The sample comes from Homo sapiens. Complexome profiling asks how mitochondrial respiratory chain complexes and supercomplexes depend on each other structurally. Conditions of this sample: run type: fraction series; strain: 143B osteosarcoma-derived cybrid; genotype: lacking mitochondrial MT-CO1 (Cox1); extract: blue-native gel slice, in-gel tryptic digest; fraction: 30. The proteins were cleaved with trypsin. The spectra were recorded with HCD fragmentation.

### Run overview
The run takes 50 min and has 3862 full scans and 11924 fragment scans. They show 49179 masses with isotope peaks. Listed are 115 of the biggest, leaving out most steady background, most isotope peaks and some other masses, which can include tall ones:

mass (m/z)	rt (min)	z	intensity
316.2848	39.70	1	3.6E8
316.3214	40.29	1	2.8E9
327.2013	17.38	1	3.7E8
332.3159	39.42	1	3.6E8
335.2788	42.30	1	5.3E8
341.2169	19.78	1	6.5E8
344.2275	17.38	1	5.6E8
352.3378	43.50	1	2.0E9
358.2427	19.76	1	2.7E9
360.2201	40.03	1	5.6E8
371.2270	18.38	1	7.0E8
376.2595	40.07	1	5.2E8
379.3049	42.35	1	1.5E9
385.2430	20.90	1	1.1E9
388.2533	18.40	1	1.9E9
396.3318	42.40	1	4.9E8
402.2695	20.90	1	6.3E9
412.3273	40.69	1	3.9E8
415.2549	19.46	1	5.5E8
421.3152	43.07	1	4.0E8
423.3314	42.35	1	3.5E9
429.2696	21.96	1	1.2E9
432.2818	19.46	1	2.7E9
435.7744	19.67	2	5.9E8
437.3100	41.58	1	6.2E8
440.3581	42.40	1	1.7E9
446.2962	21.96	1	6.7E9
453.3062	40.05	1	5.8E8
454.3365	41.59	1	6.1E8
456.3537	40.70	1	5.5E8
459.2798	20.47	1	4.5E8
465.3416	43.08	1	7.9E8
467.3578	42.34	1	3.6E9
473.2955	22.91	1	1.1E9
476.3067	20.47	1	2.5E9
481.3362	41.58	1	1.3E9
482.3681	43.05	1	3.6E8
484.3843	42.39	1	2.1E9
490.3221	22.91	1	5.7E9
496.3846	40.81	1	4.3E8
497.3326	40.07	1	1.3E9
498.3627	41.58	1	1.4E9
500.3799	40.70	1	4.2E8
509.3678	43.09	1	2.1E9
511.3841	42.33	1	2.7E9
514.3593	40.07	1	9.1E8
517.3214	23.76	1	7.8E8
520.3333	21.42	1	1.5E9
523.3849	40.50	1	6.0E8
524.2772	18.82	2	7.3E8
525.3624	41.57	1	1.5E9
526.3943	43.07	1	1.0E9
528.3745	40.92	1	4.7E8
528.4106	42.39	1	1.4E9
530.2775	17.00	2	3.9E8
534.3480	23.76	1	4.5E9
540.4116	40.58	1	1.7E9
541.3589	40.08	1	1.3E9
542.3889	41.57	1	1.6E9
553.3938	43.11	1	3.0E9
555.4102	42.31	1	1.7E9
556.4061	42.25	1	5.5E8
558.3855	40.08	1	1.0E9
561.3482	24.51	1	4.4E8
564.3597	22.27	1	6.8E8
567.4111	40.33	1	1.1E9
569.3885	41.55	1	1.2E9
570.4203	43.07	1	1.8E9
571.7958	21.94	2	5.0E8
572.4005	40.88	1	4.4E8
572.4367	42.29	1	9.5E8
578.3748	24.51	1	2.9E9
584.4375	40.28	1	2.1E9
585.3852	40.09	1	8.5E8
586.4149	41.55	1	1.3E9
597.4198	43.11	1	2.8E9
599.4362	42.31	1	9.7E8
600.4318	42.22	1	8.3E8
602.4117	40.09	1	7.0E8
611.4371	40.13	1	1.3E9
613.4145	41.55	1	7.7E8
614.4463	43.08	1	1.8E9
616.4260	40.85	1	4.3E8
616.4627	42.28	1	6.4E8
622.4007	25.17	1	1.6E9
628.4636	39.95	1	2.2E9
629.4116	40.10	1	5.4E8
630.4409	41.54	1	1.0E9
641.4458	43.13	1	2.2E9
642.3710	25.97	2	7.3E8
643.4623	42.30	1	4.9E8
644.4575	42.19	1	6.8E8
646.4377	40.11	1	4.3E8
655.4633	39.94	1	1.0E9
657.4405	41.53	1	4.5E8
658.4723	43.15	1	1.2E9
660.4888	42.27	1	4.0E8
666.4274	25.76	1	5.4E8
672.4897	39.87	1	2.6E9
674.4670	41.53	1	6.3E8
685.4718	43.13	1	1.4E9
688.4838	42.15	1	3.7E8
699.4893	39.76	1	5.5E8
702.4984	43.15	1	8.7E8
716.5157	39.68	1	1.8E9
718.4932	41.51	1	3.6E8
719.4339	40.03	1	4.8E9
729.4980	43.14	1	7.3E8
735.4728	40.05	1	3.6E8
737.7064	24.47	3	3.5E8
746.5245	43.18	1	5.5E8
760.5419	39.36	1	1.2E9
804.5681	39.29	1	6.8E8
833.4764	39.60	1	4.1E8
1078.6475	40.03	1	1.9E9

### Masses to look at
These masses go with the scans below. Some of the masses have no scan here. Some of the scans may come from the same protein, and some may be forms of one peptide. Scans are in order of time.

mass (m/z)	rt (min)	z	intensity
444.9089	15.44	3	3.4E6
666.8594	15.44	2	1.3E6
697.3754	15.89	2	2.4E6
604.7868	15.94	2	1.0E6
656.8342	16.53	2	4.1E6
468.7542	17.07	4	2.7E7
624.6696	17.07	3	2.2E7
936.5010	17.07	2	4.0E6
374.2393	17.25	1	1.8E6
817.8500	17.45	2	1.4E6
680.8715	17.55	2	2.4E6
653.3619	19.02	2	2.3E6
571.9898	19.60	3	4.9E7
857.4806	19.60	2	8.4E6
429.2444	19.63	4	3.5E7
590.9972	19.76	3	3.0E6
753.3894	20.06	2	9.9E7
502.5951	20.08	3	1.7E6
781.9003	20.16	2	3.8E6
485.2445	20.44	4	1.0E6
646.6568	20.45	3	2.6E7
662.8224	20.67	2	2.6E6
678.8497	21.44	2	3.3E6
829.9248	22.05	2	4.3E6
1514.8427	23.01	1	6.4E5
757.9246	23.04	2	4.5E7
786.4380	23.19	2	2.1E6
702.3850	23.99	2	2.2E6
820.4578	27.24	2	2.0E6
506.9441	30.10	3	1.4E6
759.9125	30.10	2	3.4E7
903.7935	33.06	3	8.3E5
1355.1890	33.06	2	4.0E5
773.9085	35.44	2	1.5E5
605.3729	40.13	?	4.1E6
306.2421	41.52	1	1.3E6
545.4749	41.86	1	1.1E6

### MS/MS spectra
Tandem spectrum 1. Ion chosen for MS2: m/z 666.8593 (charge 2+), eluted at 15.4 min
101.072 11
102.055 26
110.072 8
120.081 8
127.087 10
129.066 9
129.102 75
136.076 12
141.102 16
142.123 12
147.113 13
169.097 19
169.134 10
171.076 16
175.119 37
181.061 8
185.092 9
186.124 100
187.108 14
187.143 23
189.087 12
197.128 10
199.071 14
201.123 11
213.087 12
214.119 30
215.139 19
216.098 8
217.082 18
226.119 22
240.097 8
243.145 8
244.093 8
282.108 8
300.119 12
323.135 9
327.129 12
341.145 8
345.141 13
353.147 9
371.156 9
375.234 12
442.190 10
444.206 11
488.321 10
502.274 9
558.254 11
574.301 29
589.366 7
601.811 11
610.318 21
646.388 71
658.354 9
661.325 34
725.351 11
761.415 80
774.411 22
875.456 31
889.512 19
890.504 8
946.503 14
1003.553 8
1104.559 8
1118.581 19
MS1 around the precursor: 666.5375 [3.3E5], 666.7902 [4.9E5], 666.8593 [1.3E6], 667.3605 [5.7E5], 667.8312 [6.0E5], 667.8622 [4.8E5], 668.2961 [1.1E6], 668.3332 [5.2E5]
Assignment: ITDNKDGTITVR
ID confidence: 0.99
Annotated peaks: y1 at 175.119 | y3 at 375.234 | y4 at 488.321 | y5 at 589.366 | y6 at 646.388 | y7 at 761.415 | y8 at 889.512 | y9 at 1003.553 | y9 2+ at 502.274 | y10 at 1118.581 | y11 2+ at 610.318 | b2 at 215.139 | b4 at 444.206 | y11-NH3 2+ at 601.811 | b2-H2O at 197.128 | a2 at 187.143 | precursor-NH3 2+ at 658.354

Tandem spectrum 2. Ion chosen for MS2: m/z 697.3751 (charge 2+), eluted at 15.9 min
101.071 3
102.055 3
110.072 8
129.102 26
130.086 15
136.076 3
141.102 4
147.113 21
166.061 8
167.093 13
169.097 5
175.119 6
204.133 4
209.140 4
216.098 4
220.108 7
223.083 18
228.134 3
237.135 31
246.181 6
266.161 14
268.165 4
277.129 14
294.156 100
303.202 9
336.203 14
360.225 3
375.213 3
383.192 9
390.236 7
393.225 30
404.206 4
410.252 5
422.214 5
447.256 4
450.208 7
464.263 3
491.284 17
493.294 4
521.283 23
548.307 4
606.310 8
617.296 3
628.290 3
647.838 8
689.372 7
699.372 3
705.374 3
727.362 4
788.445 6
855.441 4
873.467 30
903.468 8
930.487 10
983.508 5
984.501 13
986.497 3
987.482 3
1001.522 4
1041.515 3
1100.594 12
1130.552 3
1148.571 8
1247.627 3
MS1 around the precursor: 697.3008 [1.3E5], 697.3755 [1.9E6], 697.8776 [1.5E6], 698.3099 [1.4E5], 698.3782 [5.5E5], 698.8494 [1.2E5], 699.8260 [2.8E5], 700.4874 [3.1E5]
Assignment: VH[Carbamidomethyl]VQPAVDTSGVK
ID confidence: 0.70
Annotated peaks: y1 at 147.113 | y2 at 246.181 | y3 at 303.202 | y4 at 390.236 | y5 at 491.284 | y6 at 606.310 | y7 at 705.374 | y9 at 873.467 | y10 at 1001.522 | y11 at 1100.594 | y12 2+ at 647.838 | b2 at 294.156 | b3 at 393.225 | b4 at 521.283 | b6 at 689.372 | b7 at 788.445 | b8 at 903.468 | b11 at 1148.571 | b12 at 1247.627 | y1-H2O at 129.102 | y1-NH3 at 130.086 | y10-H2O at 983.508 | y10-NH3 at 984.501 | b3-H2O at 375.213 | b9-H2O at 986.497 | b9-NH3 at 987.482 | b11-H2O at 1130.552 | a2 at 266.161 | PA-CO internal at 141.102 | PA internal at 169.097 | VQ internal at 228.134 | PAV internal at 268.165 | PAVD internal at 383.192 | H[Carbamidomethyl]VQ internal at 422.214 | imm(Q) at 101.071 | imm(H) at 110.072

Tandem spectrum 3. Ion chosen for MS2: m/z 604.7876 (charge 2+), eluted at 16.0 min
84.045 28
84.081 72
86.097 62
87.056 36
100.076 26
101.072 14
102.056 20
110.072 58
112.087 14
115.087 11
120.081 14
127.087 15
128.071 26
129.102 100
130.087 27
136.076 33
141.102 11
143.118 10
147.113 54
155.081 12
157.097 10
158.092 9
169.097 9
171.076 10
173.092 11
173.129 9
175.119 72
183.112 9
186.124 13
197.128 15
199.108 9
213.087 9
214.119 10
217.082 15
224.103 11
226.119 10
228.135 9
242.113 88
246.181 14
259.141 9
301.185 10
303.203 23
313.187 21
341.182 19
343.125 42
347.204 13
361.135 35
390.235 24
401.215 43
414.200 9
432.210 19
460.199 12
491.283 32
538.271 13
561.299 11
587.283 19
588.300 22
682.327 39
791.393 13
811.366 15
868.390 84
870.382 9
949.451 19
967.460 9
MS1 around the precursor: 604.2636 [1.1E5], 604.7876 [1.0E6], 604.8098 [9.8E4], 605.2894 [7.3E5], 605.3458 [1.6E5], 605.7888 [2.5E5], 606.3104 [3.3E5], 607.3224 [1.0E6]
Assignment: [Formyl]-VNVGEGSHPER
ID confidence: 0.85
Annotated peaks: y1 at 175.119 | y3 at 401.215 | y4 at 538.271 | y6 at 682.327 | y7 at 811.366 | y8 at 868.390 | y9 at 967.460 | b1 at 128.071 | b2 at 242.113 | b3 at 341.182 | y1-NH3 at 158.092 | y9-H2O at 949.451 | b2-H2O at 224.103 | a1 at 100.076 | a2 at 214.119 | a3 at 313.187 | imm(E-H2O) at 84.045 | imm(N) at 87.056 | imm(E) at 102.056 | imm(H) at 110.072 | imm(R-NH3) at 112.087

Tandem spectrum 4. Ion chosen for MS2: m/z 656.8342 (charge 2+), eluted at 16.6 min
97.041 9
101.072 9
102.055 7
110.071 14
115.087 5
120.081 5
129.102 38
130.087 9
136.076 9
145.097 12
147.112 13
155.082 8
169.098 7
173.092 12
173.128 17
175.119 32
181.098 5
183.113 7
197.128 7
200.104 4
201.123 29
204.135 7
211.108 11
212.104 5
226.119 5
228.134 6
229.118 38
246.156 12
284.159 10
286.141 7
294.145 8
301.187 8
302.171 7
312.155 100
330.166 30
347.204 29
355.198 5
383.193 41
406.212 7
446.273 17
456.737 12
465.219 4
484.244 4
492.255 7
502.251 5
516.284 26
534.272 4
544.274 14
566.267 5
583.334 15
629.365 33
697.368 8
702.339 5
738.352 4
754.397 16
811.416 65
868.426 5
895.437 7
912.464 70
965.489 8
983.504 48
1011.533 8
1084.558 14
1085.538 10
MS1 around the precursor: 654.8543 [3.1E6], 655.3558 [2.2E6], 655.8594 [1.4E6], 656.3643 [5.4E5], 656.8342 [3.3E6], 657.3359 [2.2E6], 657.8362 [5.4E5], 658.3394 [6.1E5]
Assignment: [Formyl]-SLTATGGNHVTAR
ID confidence: 0.85
Not ruled out: S[Formyl]LTATGGNHVTAR 0.05
Annotated peaks under the best match: y1 at 175.119 | y2 at 246.156 | y3 at 347.204 | y4 at 446.273 | y5 at 583.334 | y6 at 697.368 | y7 at 754.397 | y8 at 811.416 | y8 2+ at 406.212 | y9 at 912.464 | y9 2+ at 456.737 | y10 at 983.504 | y10 2+ at 492.255 | y11 at 1084.558 | b2 at 229.118 | b3 at 330.166 | b5 at 502.251 | y9-NH3 at 895.437 | y10-H2O at 965.489 | b2-H2O at 211.108 | b3-H2O at 312.155 | b4-H2O at 383.193 | b5-H2O at 484.244 | a2 at 201.123 | a3 at 302.171 | TA-CO internal at 145.097 | TA-H2O internal at 155.082 | TA internal at 173.092 | imm(H) at 110.071

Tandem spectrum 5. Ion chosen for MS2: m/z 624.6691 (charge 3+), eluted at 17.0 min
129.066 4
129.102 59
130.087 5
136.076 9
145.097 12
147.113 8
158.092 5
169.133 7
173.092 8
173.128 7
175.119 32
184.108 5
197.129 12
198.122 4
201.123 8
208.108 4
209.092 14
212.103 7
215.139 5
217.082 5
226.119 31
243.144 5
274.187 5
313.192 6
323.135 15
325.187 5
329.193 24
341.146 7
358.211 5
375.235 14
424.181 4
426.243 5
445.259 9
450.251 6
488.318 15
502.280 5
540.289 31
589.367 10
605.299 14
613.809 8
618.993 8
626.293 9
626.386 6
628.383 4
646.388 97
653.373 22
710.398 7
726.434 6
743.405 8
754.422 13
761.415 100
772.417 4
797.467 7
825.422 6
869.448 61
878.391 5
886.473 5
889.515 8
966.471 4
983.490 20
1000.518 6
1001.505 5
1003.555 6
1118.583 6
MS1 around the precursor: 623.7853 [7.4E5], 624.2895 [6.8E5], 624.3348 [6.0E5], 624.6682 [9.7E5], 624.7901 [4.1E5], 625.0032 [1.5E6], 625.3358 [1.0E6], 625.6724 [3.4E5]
Compared with scan 1, the neutral mass is about 539.28 Da heavier. The peaks in common include scan 1's y4, y5, y6, y7, y8, y9, y9 2+ and y10. Shifted by that mass: that scan's b2 to 754.422 (b7 here), b4 to 983.490 (b9 here).
Assignment: TARPNITDNKDGTITVR
ID confidence: 0.99
Annotated peaks: y1 at 175.119 | y2 at 274.187 | y3 at 375.235 | y4 at 488.318 | y5 at 589.367 | y6 at 646.388 | y7 at 761.415 | y8 at 889.515 | y8 2+ at 445.259 | y9 at 1003.555 | y9 2+ at 502.280 | y10 at 1118.583 | b2 at 173.092 | b3 at 329.193 | b4 at 426.243 | b5 at 540.289 | b6 at 653.373 | b7 at 754.422 | b8 at 869.448 | b9 at 983.490 | b11 2+ at 613.809 | y1-NH3 at 158.092 | y3-NH3 at 358.211 | y6-H2O at 628.383 | y7-H2O at 743.405 | b9-NH3 at 966.471 | b11-NH3 2+ at 605.299 | a2 at 145.097 | precursor-NH3 3+ at 618.993 | TV-CO internal at 173.128 | PN-CO internal at 184.108 | IT-H2O internal at 197.129 | TV internal at 201.123 | PN internal at 212.103 | IT internal at 215.139 | TD internal at 217.082 | NK internal at 243.144 | PNI internal at 325.187

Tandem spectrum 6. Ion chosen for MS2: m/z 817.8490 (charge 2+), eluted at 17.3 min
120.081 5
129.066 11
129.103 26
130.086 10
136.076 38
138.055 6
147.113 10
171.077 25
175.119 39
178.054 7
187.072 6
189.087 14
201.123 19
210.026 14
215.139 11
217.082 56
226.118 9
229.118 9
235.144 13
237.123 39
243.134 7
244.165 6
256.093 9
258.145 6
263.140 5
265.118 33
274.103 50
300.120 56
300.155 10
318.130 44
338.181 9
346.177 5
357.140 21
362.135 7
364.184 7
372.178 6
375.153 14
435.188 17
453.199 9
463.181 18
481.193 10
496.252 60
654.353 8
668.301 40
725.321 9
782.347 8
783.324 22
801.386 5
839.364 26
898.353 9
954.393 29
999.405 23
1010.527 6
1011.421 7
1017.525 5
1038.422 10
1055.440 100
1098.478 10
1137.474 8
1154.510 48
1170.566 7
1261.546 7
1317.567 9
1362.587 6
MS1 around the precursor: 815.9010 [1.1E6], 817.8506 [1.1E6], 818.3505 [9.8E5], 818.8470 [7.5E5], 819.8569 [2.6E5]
Assignment: TDTYVTDNGD[Carbamidomethyl]GTYR
ID confidence: 0.70
Not ruled out: TDTYVTD[Carbamidomethyl]NGDGTYR 0.05
Annotated peaks under the best match: y1 at 175.119 | y2 at 338.181 | y4 at 496.252 | y5 at 668.301 | y6 at 725.321 | y7 at 839.364 | y8 at 954.393 | y9 at 1055.440 | y10 at 1154.510 | y11 at 1317.567 | b2 at 217.082 | b3 at 318.130 | b4 at 481.193 | y9-NH3 at 1038.422 | y10-NH3 at 1137.474 | b3-H2O at 300.120 | b4-H2O at 463.181 | a2 at 189.087 | a4 at 453.199 | VT internal at 201.123 | YV-CO internal at 235.144 | TY-CO internal at 237.123 | YV internal at 263.140 | TY internal at 265.118 | imm(Y) at 136.076

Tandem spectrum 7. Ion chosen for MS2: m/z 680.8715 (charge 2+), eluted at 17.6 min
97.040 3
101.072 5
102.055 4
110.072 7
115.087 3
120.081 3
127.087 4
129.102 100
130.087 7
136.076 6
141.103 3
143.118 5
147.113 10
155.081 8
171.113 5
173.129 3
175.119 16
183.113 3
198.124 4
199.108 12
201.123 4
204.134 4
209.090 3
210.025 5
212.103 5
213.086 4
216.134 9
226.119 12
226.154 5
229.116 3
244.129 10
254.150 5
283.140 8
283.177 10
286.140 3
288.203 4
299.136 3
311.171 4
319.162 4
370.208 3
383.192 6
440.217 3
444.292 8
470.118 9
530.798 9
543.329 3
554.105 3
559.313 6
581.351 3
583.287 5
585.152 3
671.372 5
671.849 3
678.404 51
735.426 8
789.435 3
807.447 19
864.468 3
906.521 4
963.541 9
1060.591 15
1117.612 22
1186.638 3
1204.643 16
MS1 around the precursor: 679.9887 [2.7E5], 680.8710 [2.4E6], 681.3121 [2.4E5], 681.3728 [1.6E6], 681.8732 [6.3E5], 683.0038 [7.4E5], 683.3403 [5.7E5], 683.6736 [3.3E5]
Assignment: [Carbamidomethyl]-VSGPGVEPHGVLR
ID confidence: 0.85
Annotated peaks: y1 at 175.119 | y2 at 288.203 | y4 at 444.292 | y5 at 581.351 | y6 at 678.404 | y7 at 807.447 | y8 at 906.521 | y9 at 963.541 | y10 at 1060.591 | y10 2+ at 530.798 | y11 at 1117.612 | y11 2+ at 559.313 | y12 at 1204.643 | b2 at 244.129 | y7-H2O at 789.435 | b2-H2O at 226.119 | b3-H2O at 283.140 | a1 at 129.102 | a2 at 216.134 | GP-CO internal at 127.087 | GP internal at 155.081 | VE-CO internal at 201.123 | GPG internal at 212.103 | VE internal at 229.116 | PGV internal at 254.150 | GVE internal at 286.140 | SGPG internal at 299.136 | GPGV internal at 311.171 | PGVE internal at 383.192 | imm(E) at 102.055 | imm(H) at 110.072

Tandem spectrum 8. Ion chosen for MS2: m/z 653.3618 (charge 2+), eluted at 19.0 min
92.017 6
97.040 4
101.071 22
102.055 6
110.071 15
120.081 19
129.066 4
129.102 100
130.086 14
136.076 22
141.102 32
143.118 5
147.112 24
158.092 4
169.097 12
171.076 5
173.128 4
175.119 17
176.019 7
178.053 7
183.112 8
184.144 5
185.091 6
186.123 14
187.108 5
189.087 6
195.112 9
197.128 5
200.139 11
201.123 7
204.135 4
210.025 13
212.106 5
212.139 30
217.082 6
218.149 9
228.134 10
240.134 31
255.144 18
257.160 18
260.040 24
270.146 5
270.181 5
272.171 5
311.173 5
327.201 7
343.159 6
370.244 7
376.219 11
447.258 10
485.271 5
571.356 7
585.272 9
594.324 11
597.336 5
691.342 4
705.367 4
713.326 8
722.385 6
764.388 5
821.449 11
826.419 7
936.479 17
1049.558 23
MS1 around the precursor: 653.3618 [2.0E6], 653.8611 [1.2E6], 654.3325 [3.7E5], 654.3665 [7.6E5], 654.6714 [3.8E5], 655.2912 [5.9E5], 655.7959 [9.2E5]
Assignment: [Carbamidomethyl]-AKLDVQFAGTAK
ID confidence: 0.70
Annotated peaks: y1 at 147.112 | y2 at 218.149 | y4 at 376.219 | y5 at 447.258 | y6 at 594.324 | y7 at 722.385 | y8 at 821.449 | y9 at 936.479 | y10 at 1049.558 | b1 at 129.066 | b2 at 257.160 | b3 at 370.244 | b4 at 485.271 | y1-H2O at 129.102 | y1-NH3 at 130.086 | y2-H2O at 200.139 | y2-NH3 at 201.123 | b2-NH3 at 240.134 | a1 at 101.071 | DVQ internal at 343.159 | imm(F) at 120.081

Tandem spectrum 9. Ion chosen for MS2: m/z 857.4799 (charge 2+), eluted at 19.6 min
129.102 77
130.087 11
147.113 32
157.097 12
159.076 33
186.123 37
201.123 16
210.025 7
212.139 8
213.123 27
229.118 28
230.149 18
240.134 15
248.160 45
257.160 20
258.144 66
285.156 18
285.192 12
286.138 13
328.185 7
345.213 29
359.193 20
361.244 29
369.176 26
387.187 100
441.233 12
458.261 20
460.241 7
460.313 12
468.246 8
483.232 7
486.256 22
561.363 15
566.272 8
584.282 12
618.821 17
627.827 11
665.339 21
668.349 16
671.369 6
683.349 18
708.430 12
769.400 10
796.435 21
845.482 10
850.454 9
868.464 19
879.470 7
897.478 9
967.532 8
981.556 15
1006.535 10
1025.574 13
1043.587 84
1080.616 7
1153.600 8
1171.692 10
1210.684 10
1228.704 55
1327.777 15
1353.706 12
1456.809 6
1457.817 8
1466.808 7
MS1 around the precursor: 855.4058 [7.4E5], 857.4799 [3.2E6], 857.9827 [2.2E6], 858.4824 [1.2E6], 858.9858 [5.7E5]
Assignment: TGVEVGKPTHFTVLTK
ID confidence: 0.99
Annotated peaks: y1 at 147.113 | y2 at 248.160 | y3 at 361.244 | y4 at 460.313 | y5 at 561.363 | y6 at 708.430 | y7 at 845.482 | y9 at 1043.587 | y10 at 1171.692 | y11 at 1228.704 | y12 at 1327.777 | y13 at 1456.809 | b2 at 159.076 | b3 at 258.144 | b4 at 387.187 | b5 at 486.256 | b7 at 671.369 | b10 at 1006.535 | b11 at 1153.600 | b12 2+ at 627.827 | b13 at 1353.706 | b14 at 1466.808 | y1-H2O at 129.102 | y1-NH3 at 130.087 | y9-H2O at 1025.574 | y11-H2O at 1210.684 | b3-H2O at 240.134 | b4-H2O at 369.176 | b5-H2O at 468.246 | b12-H2O 2+ at 618.821 | b13-H2O 2+ at 668.349 | a3 at 230.149 | a4 at 359.193 | a5 at 458.261 | GV internal at 157.097 | GK internal at 186.123 | TV internal at 201.123 | VE internal at 229.118 | VGK internal at 285.192 | GVE internal at 286.138 | VEV internal at 328.185 | PTHF internal at 483.232 | PTHFT internal at 584.282 | PTHFTV internal at 683.349 | y13 isotope at 1457.817

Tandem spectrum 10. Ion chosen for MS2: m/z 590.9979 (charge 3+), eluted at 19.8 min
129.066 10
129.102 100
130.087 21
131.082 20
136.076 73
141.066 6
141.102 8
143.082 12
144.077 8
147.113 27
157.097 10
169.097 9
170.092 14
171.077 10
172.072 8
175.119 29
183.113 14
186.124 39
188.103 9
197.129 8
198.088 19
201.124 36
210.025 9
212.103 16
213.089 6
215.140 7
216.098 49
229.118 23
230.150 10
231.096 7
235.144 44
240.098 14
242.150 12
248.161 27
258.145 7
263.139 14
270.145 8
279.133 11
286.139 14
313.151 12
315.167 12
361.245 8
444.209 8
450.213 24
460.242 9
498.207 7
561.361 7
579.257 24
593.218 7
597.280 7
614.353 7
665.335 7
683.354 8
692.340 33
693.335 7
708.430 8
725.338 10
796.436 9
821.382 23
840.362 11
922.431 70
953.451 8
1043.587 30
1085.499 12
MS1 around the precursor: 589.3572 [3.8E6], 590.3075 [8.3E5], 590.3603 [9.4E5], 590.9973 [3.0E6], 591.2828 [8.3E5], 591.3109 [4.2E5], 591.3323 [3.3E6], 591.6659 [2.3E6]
Against scan 9, this peptide measures about 57.03 Da heavier. Recurring here: scan 9's y1, y2, y3, y5, y6 and y9. Moved by the same mass: that scan's b2 to 216.098, b3 to 315.167, b4 to 444.209.
Assignment: [Carbamidomethyl]-TGVEVGKPTHFTVLTK
ID confidence: 0.75
Annotated peaks: y1 at 147.113 | y2 at 248.161 | y3 at 361.245 | y5 at 561.361 | y6 at 708.430 | y9 at 1043.587 | b2 at 216.098 | b3 at 315.167 | b4 at 444.209 | y1-H2O at 129.102 | y1-NH3 at 130.087 | y2-H2O at 230.150 | b2-H2O at 198.088 | a1 at 131.082 | a2 at 188.103 | GVE internal at 286.139 | PTHFTV internal at 683.354

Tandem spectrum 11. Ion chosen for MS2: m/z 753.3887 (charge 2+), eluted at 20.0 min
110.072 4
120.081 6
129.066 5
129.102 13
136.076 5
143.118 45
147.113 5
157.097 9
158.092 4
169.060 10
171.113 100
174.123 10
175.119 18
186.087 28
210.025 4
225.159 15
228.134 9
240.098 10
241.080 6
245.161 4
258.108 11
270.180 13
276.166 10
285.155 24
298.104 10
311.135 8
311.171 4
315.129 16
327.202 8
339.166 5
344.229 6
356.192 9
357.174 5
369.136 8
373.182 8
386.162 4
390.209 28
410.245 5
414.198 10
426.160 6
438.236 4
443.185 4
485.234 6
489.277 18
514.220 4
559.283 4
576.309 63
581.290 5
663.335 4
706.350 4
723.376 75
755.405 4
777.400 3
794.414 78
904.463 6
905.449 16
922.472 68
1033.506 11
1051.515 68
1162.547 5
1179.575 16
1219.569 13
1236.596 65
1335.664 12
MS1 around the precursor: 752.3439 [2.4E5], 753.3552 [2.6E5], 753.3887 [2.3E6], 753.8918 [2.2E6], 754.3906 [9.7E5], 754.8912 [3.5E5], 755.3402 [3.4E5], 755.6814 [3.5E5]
Assignment: VAVGQEQAFSVNTR
ID confidence: 0.99
Annotated peaks: y1 at 175.119 | y2 at 276.166 | y3 at 390.209 | y4 at 489.277 | y5 at 576.309 | y6 at 723.376 | y7 at 794.414 | y8 at 922.472 | y9 at 1051.515 | y10 at 1179.575 | y11 at 1236.596 | y12 at 1335.664 | b2 at 171.113 | b3 at 270.180 | b4 at 327.202 | y1-NH3 at 158.092 | y3-NH3 at 373.182 | y5-NH3 at 559.283 | y6-NH3 at 706.350 | y8-H2O at 904.463 | y8-NH3 at 905.449 | y9-H2O at 1033.506 | y10-NH3 at 1162.547 | y10-H2O 2+ at 581.290 | y11-NH3 at 1219.569 | b5-NH3 at 438.236 | a2 at 143.118 | VG-CO internal at 129.102 | VG internal at 157.097 | GQ internal at 186.087 | AVG internal at 228.134 | QE-H2O internal at 240.098 | QE internal at 258.108 | VGQ internal at 285.155 | GQE internal at 315.129 | AVGQ internal at 356.192 | VGQE internal at 414.198 | GQEQ internal at 443.185 | imm(F) at 120.081

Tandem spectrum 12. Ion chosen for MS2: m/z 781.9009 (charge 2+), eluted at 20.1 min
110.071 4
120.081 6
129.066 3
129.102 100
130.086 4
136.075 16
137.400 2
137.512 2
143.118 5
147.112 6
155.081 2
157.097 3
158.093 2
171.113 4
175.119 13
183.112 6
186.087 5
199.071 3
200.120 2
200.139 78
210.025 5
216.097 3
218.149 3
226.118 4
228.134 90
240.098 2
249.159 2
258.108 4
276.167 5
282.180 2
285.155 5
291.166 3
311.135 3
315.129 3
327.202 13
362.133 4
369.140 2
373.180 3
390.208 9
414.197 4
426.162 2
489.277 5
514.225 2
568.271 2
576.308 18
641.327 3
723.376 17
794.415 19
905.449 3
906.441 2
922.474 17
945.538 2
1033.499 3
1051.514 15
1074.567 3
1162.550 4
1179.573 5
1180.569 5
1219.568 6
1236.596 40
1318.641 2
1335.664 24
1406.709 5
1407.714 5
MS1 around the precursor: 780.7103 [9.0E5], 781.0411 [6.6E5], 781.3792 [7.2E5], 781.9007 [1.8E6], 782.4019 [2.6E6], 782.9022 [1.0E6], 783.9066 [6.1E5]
Relative to scan 11, this peptide measures about 57.02 Da heavier. The peaks in common include that scan's y5, y6, y7, y8, y9, y10, y11 and y12. Shifted by that mass: that scan's b2 to 228.134, b3 to 327.202.
Assignment: [Carbamidomethyl]-VAVGQEQAFSVNTR
ID confidence: 0.85
Annotated peaks: y1 at 175.119 | y2 at 276.167 | y3 at 390.208 | y4 at 489.277 | y5 at 576.308 | y6 at 723.376 | y7 at 794.415 | y8 at 922.474 | y9 at 1051.514 | y10 at 1179.573 | y11 at 1236.596 | y12 at 1335.664 | y13 at 1406.709 | b1 at 157.097 | b2 at 228.134 | b3 at 327.202 | b6 at 641.327 | y1-NH3 at 158.093 | y3-NH3 at 373.180 | y8-NH3 at 905.449 | y9-H2O at 1033.499 | y10-NH3 at 1162.550 | y11-NH3 at 1219.568 | y12-NH3 at 1318.641 | a1 at 129.102 | a2 at 200.139 | AV-CO internal at 143.118 | AV internal at 171.113 | GQ internal at 186.087 | NT internal at 216.097 | QE-H2O internal at 240.098 | QE internal at 258.108 | VGQ internal at 285.155 | GQE internal at 315.129 | VGQE internal at 414.197 | imm(F) at 120.081 | y10 isotope at 1180.569 | y13 isotope at 1407.714

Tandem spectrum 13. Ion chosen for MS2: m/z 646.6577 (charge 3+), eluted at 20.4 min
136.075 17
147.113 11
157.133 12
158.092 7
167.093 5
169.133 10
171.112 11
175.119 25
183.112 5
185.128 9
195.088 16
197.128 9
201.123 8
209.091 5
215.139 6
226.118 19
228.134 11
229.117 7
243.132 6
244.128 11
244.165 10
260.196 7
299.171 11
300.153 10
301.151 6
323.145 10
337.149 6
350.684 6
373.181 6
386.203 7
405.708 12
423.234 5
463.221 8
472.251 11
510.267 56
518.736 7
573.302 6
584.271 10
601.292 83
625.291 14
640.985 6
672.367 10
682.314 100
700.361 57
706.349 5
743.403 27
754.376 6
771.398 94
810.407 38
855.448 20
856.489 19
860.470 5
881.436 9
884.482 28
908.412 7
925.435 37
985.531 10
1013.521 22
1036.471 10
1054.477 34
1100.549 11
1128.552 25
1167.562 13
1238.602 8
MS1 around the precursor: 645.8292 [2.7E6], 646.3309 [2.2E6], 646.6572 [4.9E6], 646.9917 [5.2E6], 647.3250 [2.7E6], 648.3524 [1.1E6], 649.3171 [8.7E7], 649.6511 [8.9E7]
Assignment: RDTVEVALEDKGDSTFR
ID confidence: 0.99
Annotated peaks: y1 at 175.119 | y3 at 423.234 | y4 at 510.267 | y5 at 625.291 | y6 at 682.314 | y7 at 810.407 | y7 2+ at 405.708 | y8 at 925.435 | y8 2+ at 463.221 | y9 at 1054.477 | y10 at 1167.562 | y11 at 1238.602 | b3 at 373.181 | b4 at 472.251 | b5 at 601.292 | b5 2+ at 301.151 | b6 at 700.361 | b6 2+ at 350.684 | b7 at 771.398 | b7 2+ at 386.203 | b8 at 884.482 | b9 at 1013.521 | b10 at 1128.552 | y1-NH3 at 158.092 | y8-NH3 at 908.412 | y9-H2O at 1036.471 | y9-H2O 2+ at 518.736 | b5-NH3 at 584.271 | b7-NH3 at 754.376 | a5 at 573.302 | a6 at 672.367 | a7 at 743.403 | a8 at 856.489 | a9 at 985.531 | a10 at 1100.549 | precursor-NH3 3+ at 640.985 | AL-CO internal at 157.133 | VA internal at 171.112 | TV-H2O internal at 183.112 | AL internal at 185.128 | TV internal at 201.123 | LE-CO internal at 215.139 | VE internal at 229.117 | LE internal at 243.132 | DK internal at 244.128 | EVA internal at 300.153

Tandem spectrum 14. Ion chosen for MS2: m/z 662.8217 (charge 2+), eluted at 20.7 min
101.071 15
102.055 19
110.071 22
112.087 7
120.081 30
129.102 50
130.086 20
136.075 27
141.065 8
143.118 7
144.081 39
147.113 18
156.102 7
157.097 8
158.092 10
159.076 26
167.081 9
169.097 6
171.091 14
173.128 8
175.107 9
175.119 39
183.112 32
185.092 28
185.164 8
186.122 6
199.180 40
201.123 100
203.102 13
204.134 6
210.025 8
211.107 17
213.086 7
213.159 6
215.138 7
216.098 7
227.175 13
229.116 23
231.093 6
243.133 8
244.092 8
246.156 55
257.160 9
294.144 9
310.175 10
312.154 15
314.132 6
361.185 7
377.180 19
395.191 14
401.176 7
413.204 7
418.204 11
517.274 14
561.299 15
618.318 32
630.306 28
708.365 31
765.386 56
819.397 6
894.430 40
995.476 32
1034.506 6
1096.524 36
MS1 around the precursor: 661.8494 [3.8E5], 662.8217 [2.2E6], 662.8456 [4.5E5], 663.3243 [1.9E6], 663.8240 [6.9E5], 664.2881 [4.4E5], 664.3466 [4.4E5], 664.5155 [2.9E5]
Assignment: EVTTEFTVD[Carbamidomethyl]AR
ID confidence: 0.75
Annotated peaks: y1 at 175.119 | y2 at 246.156 | y3 at 418.204 | y4 at 517.274 | y5 at 618.318 | y6 at 765.386 | y7 at 894.430 | y8 at 995.476 | y9 at 1096.524 | b2 at 229.116 | y1-NH3 at 158.092 | y3-NH3 at 401.176 | b2-H2O at 211.107 | b3-H2O at 312.154 | b4-H2O at 413.204 | a1 at 102.055 | a2 at 201.123 | TT-CO internal at 175.107 | TT-H2O internal at 185.092 | TT internal at 203.102 | D[Carbamidomethyl]A-CO internal at 216.098 | D[Carbamidomethyl]A internal at 244.092 | imm(R-NH3) at 112.087 | imm(F) at 120.081

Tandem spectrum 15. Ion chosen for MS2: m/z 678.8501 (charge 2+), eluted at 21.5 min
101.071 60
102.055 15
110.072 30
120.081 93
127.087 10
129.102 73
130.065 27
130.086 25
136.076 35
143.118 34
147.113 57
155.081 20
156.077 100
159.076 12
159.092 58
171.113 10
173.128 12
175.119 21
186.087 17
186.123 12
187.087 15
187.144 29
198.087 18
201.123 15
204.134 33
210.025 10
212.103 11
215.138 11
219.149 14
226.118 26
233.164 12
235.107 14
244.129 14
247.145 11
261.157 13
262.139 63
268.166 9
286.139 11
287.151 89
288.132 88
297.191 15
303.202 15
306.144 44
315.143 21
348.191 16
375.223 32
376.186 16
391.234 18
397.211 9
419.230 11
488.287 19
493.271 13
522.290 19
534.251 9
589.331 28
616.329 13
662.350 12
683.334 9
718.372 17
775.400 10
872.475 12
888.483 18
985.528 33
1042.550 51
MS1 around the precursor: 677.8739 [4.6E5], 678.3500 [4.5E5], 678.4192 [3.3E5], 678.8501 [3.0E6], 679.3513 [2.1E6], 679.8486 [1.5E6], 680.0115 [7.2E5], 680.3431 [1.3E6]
Assignment: no peptide assigned

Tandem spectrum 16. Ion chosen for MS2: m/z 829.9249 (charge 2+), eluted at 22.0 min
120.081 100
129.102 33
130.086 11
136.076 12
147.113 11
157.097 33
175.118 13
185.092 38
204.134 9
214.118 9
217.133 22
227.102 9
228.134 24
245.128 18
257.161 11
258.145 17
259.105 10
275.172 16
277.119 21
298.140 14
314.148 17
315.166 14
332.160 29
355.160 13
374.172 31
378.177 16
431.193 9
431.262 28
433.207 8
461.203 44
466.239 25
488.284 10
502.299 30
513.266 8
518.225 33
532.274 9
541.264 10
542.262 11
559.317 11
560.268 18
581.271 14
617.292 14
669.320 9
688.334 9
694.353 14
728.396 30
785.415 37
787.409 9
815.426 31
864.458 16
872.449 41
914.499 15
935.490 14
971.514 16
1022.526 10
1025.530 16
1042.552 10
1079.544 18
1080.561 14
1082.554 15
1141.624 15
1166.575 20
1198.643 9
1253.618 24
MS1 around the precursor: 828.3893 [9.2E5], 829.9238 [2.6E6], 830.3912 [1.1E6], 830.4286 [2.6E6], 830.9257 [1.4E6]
Assignment: SPFEVQVSPE[Carbamidomethyl]AGVQK
ID confidence: 0.70
Annotated peaks: y1 at 147.113 | y2 at 275.172 | y4 at 431.262 | y5 at 502.299 | y7 at 785.415 | y8 at 872.449 | y9 at 971.514 | y11 at 1198.643 | b2 at 185.092 | b3 at 332.160 | b4 at 461.203 | b5 at 560.268 | b6 at 688.334 | y1-H2O at 129.102 | y1-NH3 at 130.086 | y2-H2O at 257.161 | y2-NH3 at 258.145 | y10-NH3 at 1082.554 | b3-H2O at 314.148 | b5-H2O at 542.262 | a2 at 157.097 | a4 at 433.207 | a5 at 532.274 | PF-CO internal at 217.133 | VQ internal at 228.134 | PF internal at 245.128 | FE internal at 277.119 | QVS internal at 315.166 | PE[Carbamidomethyl]A internal at 355.160 | PFE internal at 374.172 | imm(F) at 120.081

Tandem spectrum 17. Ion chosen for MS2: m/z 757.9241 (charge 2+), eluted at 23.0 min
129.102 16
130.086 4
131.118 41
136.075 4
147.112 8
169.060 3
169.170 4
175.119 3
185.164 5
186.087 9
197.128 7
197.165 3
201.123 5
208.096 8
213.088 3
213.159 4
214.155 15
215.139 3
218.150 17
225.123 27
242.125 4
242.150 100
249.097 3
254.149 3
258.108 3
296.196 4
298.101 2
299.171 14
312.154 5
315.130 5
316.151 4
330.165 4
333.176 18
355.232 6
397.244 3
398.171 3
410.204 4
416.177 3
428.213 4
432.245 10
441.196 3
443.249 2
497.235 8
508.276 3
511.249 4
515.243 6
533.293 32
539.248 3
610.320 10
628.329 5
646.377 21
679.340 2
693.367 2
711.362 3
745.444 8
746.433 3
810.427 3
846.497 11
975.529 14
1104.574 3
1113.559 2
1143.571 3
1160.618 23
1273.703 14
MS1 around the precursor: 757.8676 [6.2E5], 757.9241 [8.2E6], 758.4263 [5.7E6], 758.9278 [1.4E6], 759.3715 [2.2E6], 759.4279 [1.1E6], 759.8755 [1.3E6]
Assignment: IQIGQETVITVDAK
ID confidence: 0.99
Annotated peaks: y1 at 147.112 | y2 at 218.150 | y3 at 333.176 | y4 at 432.245 | y5 at 533.293 | y6 at 646.377 | y7 at 745.444 | y8 at 846.497 | y9 at 975.529 | y11 at 1160.618 | y12 at 1273.703 | b2 at 242.150 | b3 at 355.232 | y1-H2O at 129.102 | y1-NH3 at 130.086 | y2-NH3 at 201.123 | y3-NH3 at 316.151 | b2-NH3 at 225.123 | a2 at 214.155 | VI-CO internal at 185.164 | GQ internal at 186.087 | IT-H2O internal at 197.128 | VI internal at 213.159 | IT internal at 215.139 | QE internal at 258.108 | QIG internal at 299.171 | ETV-H2O internal at 312.154 | GQE internal at 315.130 | ETV internal at 330.165 | GQET internal at 416.177 | IGQE internal at 428.213 | ETVI internal at 443.249

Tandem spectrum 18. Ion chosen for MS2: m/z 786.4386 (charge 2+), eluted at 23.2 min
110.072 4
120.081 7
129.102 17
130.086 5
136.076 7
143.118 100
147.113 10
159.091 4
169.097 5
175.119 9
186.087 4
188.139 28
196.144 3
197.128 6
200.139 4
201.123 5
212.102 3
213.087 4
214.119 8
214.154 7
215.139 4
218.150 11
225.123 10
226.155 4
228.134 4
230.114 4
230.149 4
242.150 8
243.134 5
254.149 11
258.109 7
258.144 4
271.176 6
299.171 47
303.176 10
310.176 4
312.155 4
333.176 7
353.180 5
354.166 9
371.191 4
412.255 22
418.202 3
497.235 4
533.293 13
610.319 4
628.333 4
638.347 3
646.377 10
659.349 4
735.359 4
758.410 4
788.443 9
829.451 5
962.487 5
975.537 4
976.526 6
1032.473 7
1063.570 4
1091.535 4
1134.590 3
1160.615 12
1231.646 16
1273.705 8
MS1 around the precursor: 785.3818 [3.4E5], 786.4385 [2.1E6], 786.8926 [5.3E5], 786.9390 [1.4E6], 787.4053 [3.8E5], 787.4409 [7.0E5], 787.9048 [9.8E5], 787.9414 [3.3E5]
Relative to scan 17, this peptide measures about 57.03 Da heavier. Shared peaks include scan 17's y1, y2, y3, y5, y6, y9, y11 and y12. Shifted by that mass: scan 17's b2 to 299.171, b3 to 412.255.
Assignment: [Carbamidomethyl]-IQIGQETVITVDAK
ID confidence: 0.75
Annotated peaks: y1 at 147.113 | y2 at 218.150 | y3 at 333.176 | y5 at 533.293 | y6 at 646.377 | y9 at 975.537 | y11 at 1160.615 | y12 at 1273.705 | b2 at 299.171 | b3 at 412.255 | y1-H2O at 129.102 | y1-NH3 at 130.086 | y2-H2O at 200.139 | y2-NH3 at 201.123 | a1 at 143.118 | a2 at 271.176 | GQ internal at 186.087 | IT-H2O internal at 197.128 | QI-CO internal at 214.154 | IT internal at 215.139 | QE-CO internal at 230.114 | QI internal at 242.150 | QE internal at 258.109

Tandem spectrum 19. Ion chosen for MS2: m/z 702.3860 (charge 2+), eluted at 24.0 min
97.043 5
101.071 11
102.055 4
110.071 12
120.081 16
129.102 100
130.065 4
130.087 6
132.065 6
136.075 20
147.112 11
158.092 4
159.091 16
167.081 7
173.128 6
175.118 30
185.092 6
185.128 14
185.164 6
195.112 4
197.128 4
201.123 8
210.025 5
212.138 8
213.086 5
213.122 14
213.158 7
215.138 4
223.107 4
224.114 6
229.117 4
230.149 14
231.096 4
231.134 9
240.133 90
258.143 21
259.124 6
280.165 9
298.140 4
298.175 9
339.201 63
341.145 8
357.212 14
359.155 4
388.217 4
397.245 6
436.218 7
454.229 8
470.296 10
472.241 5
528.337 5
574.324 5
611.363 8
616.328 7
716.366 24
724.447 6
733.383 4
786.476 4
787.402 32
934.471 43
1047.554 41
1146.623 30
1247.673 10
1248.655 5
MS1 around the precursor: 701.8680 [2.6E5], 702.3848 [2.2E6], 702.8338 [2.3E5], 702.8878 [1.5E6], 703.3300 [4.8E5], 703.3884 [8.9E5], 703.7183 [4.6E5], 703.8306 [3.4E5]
Assignment: [Carbamidomethyl]-VTVLFAGQNIER
ID confidence: 0.85
Annotated peaks: y1 at 175.118 | y6 at 716.366 | y7 at 787.402 | y8 at 934.471 | y9 at 1047.554 | y10 at 1146.623 | y11 at 1247.673 | b2 at 258.143 | b3 at 357.212 | b4 at 470.296 | y1-NH3 at 158.092 | b2-H2O at 240.133 | b3-H2O at 339.201 | a1 at 129.102 | a2 at 230.149 | TV-CO internal at 173.128 | VL-CO internal at 185.164 | TV internal at 201.123 | VL internal at 213.158 | imm(Q) at 101.071 | imm(E) at 102.055 | imm(F) at 120.081

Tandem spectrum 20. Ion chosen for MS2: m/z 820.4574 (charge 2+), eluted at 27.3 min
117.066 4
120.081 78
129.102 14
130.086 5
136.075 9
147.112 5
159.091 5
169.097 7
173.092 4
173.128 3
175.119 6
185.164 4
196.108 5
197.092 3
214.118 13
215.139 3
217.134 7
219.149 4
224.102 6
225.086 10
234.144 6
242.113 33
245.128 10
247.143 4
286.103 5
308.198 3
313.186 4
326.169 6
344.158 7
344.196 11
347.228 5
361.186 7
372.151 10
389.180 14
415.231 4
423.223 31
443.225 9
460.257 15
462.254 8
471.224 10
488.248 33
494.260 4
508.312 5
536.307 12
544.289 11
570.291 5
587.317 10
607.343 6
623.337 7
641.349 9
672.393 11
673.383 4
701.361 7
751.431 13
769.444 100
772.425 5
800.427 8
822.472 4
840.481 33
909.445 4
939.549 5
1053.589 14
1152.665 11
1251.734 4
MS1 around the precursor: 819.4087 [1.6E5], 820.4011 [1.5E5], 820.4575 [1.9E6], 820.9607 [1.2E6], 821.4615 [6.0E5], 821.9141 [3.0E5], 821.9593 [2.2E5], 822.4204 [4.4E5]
Assignment: [Carbamidomethyl]-SPFVVNVAPPLDLSK
ID confidence: 0.70
Annotated peaks: y1 at 147.112 | y2 at 234.144 | y3 at 347.228 | y4 at 462.254 | y6 at 672.393 | y7 at 769.444 | y8 at 840.481 | y9 at 939.549 | y10 at 1053.589 | y11 at 1152.665 | y12 at 1251.734 | b2 at 242.113 | b3 at 389.180 | b4 at 488.248 | b5 at 587.317 | b6 at 701.361 | b7 at 800.427 | y1-H2O at 129.102 | y1-NH3 at 130.086 | y7-H2O at 751.431 | y8-H2O at 822.472 | b2-H2O at 224.102 | a1 at 117.066 | a2 at 214.118 | a3 at 361.186 | a4 at 460.257 | AP internal at 169.097 | PF-CO internal at 217.134 | FV-CO internal at 219.149 | PF internal at 245.128 | FV internal at 247.143 | PPL internal at 308.198 | VVN internal at 313.186 | PLD internal at 326.169 | PFV internal at 344.196 | PPLD internal at 423.223 | PPLDL internal at 536.307 | PPLDLS internal at 623.337 | imm(F) at 120.081

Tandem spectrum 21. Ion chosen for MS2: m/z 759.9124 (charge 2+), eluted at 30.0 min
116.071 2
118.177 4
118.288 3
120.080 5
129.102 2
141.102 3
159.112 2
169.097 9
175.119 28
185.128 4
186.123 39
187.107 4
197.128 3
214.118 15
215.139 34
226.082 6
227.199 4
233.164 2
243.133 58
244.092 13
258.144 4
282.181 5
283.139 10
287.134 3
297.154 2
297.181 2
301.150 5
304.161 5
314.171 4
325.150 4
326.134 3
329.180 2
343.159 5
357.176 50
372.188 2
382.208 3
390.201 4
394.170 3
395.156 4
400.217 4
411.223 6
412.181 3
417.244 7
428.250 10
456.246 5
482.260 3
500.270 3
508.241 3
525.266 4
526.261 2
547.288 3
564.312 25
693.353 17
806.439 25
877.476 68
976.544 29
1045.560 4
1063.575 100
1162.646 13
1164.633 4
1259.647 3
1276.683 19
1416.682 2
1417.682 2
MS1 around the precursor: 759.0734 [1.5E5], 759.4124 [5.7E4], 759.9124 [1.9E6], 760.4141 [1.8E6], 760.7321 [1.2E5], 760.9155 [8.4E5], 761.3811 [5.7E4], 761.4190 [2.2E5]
Assignment: LENVSVALEFLER
ID confidence: 0.99
Annotated peaks: y1 at 175.119 | y2 at 304.161 | y3 at 417.244 | y4 at 564.312 | y5 at 693.353 | y6 at 806.439 | y7 at 877.476 | y8 at 976.544 | y9 at 1063.575 | y10 at 1162.646 | y11 at 1276.683 | b2 at 243.133 | b3 at 357.176 | b4 at 456.246 | y2-NH3 at 287.134 | y3-NH3 at 400.217 | y4-NH3 at 547.288 | y9-H2O at 1045.560 | b5-H2O at 525.266 | a2 at 215.139 | a3 at 329.180 | a4 at 428.250 | VS-CO internal at 159.112 | VS-H2O internal at 169.097 | AL internal at 185.128 | NV-CO internal at 186.123 | VS internal at 187.107 | NV internal at 214.118 | EN-H2O internal at 226.082 | EN internal at 244.092 | SVA internal at 258.144 | NVS-H2O internal at 283.139 | NVS internal at 301.150 | ALE internal at 314.171 | ENV-H2O internal at 325.150 | ENV internal at 343.159 | LEF-H2O internal at 372.188 | LEF internal at 390.201 | imm(F) at 120.080

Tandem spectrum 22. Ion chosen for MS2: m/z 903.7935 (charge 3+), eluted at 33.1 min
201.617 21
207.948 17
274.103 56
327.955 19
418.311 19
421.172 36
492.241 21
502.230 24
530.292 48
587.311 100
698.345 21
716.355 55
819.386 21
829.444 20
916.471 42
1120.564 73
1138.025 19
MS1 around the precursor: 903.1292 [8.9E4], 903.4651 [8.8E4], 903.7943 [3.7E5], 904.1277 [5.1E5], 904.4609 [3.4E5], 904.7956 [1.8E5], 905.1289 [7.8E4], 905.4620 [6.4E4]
Assignment: SADFVVEAIGTEVGTLGFSIEGPSQAK
ID confidence: 0.90
Annotated peaks: y5 at 530.292 | y6 at 587.311 | y7 at 716.355 | y8 at 829.444 | y9 at 916.471 | y11 at 1120.564 | b3 at 274.103 | b4 at 421.172 | b8 at 819.386 | y7-H2O at 698.345 | b5-H2O at 502.230

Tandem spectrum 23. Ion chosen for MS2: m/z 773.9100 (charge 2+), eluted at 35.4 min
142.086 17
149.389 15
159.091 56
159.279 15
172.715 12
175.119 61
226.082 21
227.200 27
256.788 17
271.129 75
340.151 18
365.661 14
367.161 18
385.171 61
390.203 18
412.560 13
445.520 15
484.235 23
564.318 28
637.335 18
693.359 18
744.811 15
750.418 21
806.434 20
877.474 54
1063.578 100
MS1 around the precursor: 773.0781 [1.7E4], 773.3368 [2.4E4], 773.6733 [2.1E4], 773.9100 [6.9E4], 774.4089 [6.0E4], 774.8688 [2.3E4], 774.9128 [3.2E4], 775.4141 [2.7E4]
Relative to scan 21, this peptide measures about 28.00 Da heavier. Shared peaks include scan 21's y1, y4, y5, y6, y7 and y9. Shifted by that mass: scan 21's b2 to 271.129, b3 to 385.171, b4 to 484.235.
Assignment: [Formyl]-LENVSVALEFLER
ID confidence: 0.85
Annotated peaks: y1 at 175.119 | y4 at 564.318 | y5 at 693.359 | y6 at 806.434 | y7 at 877.474 | y9 at 1063.578 | b1 at 142.086 | b2 at 271.129 | b3 at 385.171 | b4 at 484.235 | b3-H2O at 367.161 | LEF internal at 390.203

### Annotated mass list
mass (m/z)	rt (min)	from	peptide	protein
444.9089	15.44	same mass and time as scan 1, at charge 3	ITDNKDGTITVR	FLNC
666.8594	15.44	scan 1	ITDNKDGTITVR	FLNC
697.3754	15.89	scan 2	VH[Carbamidomethyl]VQPAVDTSGVK (uncertain)	FLNC, if the peptide is right
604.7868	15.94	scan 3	[Formyl]-VNVGEGSHPER	FLNC
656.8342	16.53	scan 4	[Formyl]-SLTATGGNHVTAR (site uncertain)	FLNC
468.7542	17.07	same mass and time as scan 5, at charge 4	TARPNITDNKDGTITVR	FLNC
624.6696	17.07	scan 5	TARPNITDNKDGTITVR	FLNC
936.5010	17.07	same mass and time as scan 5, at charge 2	TARPNITDNKDGTITVR	FLNC
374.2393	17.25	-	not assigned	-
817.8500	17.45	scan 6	TDTYVTDNGD[Carbamidomethyl]GTYR (uncertain)	FLNC, if the peptide is right
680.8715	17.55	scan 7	[Carbamidomethyl]-VSGPGVEPHGVLR	FLNC
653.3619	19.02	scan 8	[Carbamidomethyl]-AKLDVQFAGTAK (uncertain)	FLNC, if the peptide is right
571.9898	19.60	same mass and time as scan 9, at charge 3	TGVEVGKPTHFTVLTK	FLNC
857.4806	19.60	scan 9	TGVEVGKPTHFTVLTK	FLNC
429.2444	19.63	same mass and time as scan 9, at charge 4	TGVEVGKPTHFTVLTK	FLNC
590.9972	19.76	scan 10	[Carbamidomethyl]-TGVEVGKPTHFTVLTK (uncertain)	FLNC, if the peptide is right
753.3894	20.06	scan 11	VAVGQEQAFSVNTR	FLNC
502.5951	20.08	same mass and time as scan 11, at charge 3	VAVGQEQAFSVNTR	FLNC
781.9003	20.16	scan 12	[Carbamidomethyl]-VAVGQEQAFSVNTR	FLNC
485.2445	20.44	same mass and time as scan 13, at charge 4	RDTVEVALEDKGDSTFR	FLNC
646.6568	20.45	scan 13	RDTVEVALEDKGDSTFR	FLNC
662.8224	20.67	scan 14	EVTTEFTVD[Carbamidomethyl]AR (uncertain)	FLNC, if the peptide is right
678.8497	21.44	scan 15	not assigned	-
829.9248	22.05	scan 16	SPFEVQVSPE[Carbamidomethyl]AGVQK (uncertain)	FLNC, if the peptide is right
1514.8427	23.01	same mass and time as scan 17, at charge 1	IQIGQETVITVDAK	FLNC
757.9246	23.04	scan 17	IQIGQETVITVDAK	FLNC
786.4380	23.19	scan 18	[Carbamidomethyl]-IQIGQETVITVDAK (uncertain)	FLNC, if the peptide is right
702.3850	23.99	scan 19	[Carbamidomethyl]-VTVLFAGQNIER	FLNC
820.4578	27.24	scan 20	[Carbamidomethyl]-SPFVVNVAPPLDLSK (uncertain)	FLNC, if the peptide is right
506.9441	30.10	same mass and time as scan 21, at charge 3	LENVSVALEFLER	FLNC
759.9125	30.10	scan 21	LENVSVALEFLER	FLNC
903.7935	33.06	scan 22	SADFVVEAIGTEVGTLGFSIEGPSQAK	FLNC
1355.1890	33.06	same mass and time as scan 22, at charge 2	SADFVVEAIGTEVGTLGFSIEGPSQAK	FLNC
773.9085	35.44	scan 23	[Formyl]-LENVSVALEFLER	FLNC
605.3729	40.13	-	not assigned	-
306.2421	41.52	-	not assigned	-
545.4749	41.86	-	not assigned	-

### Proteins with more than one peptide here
- Scans 1, 3, 4, 5, 7, 9, 11, 12, 13, 17, 19, 21, 22 and 23: 12 peptides of Filamin-C (FLNC, Q14315). These scans cover residues 97-109, 350-361, 421-437, 589-615, 756-766, 880-895, 978-991, 1255-1267, 1279-1291, 1658-1671 and 1809-1825 of its 2725 residues. Scans 2, 6, 8, 10, 14, 16, 18 and 20 may belong here too.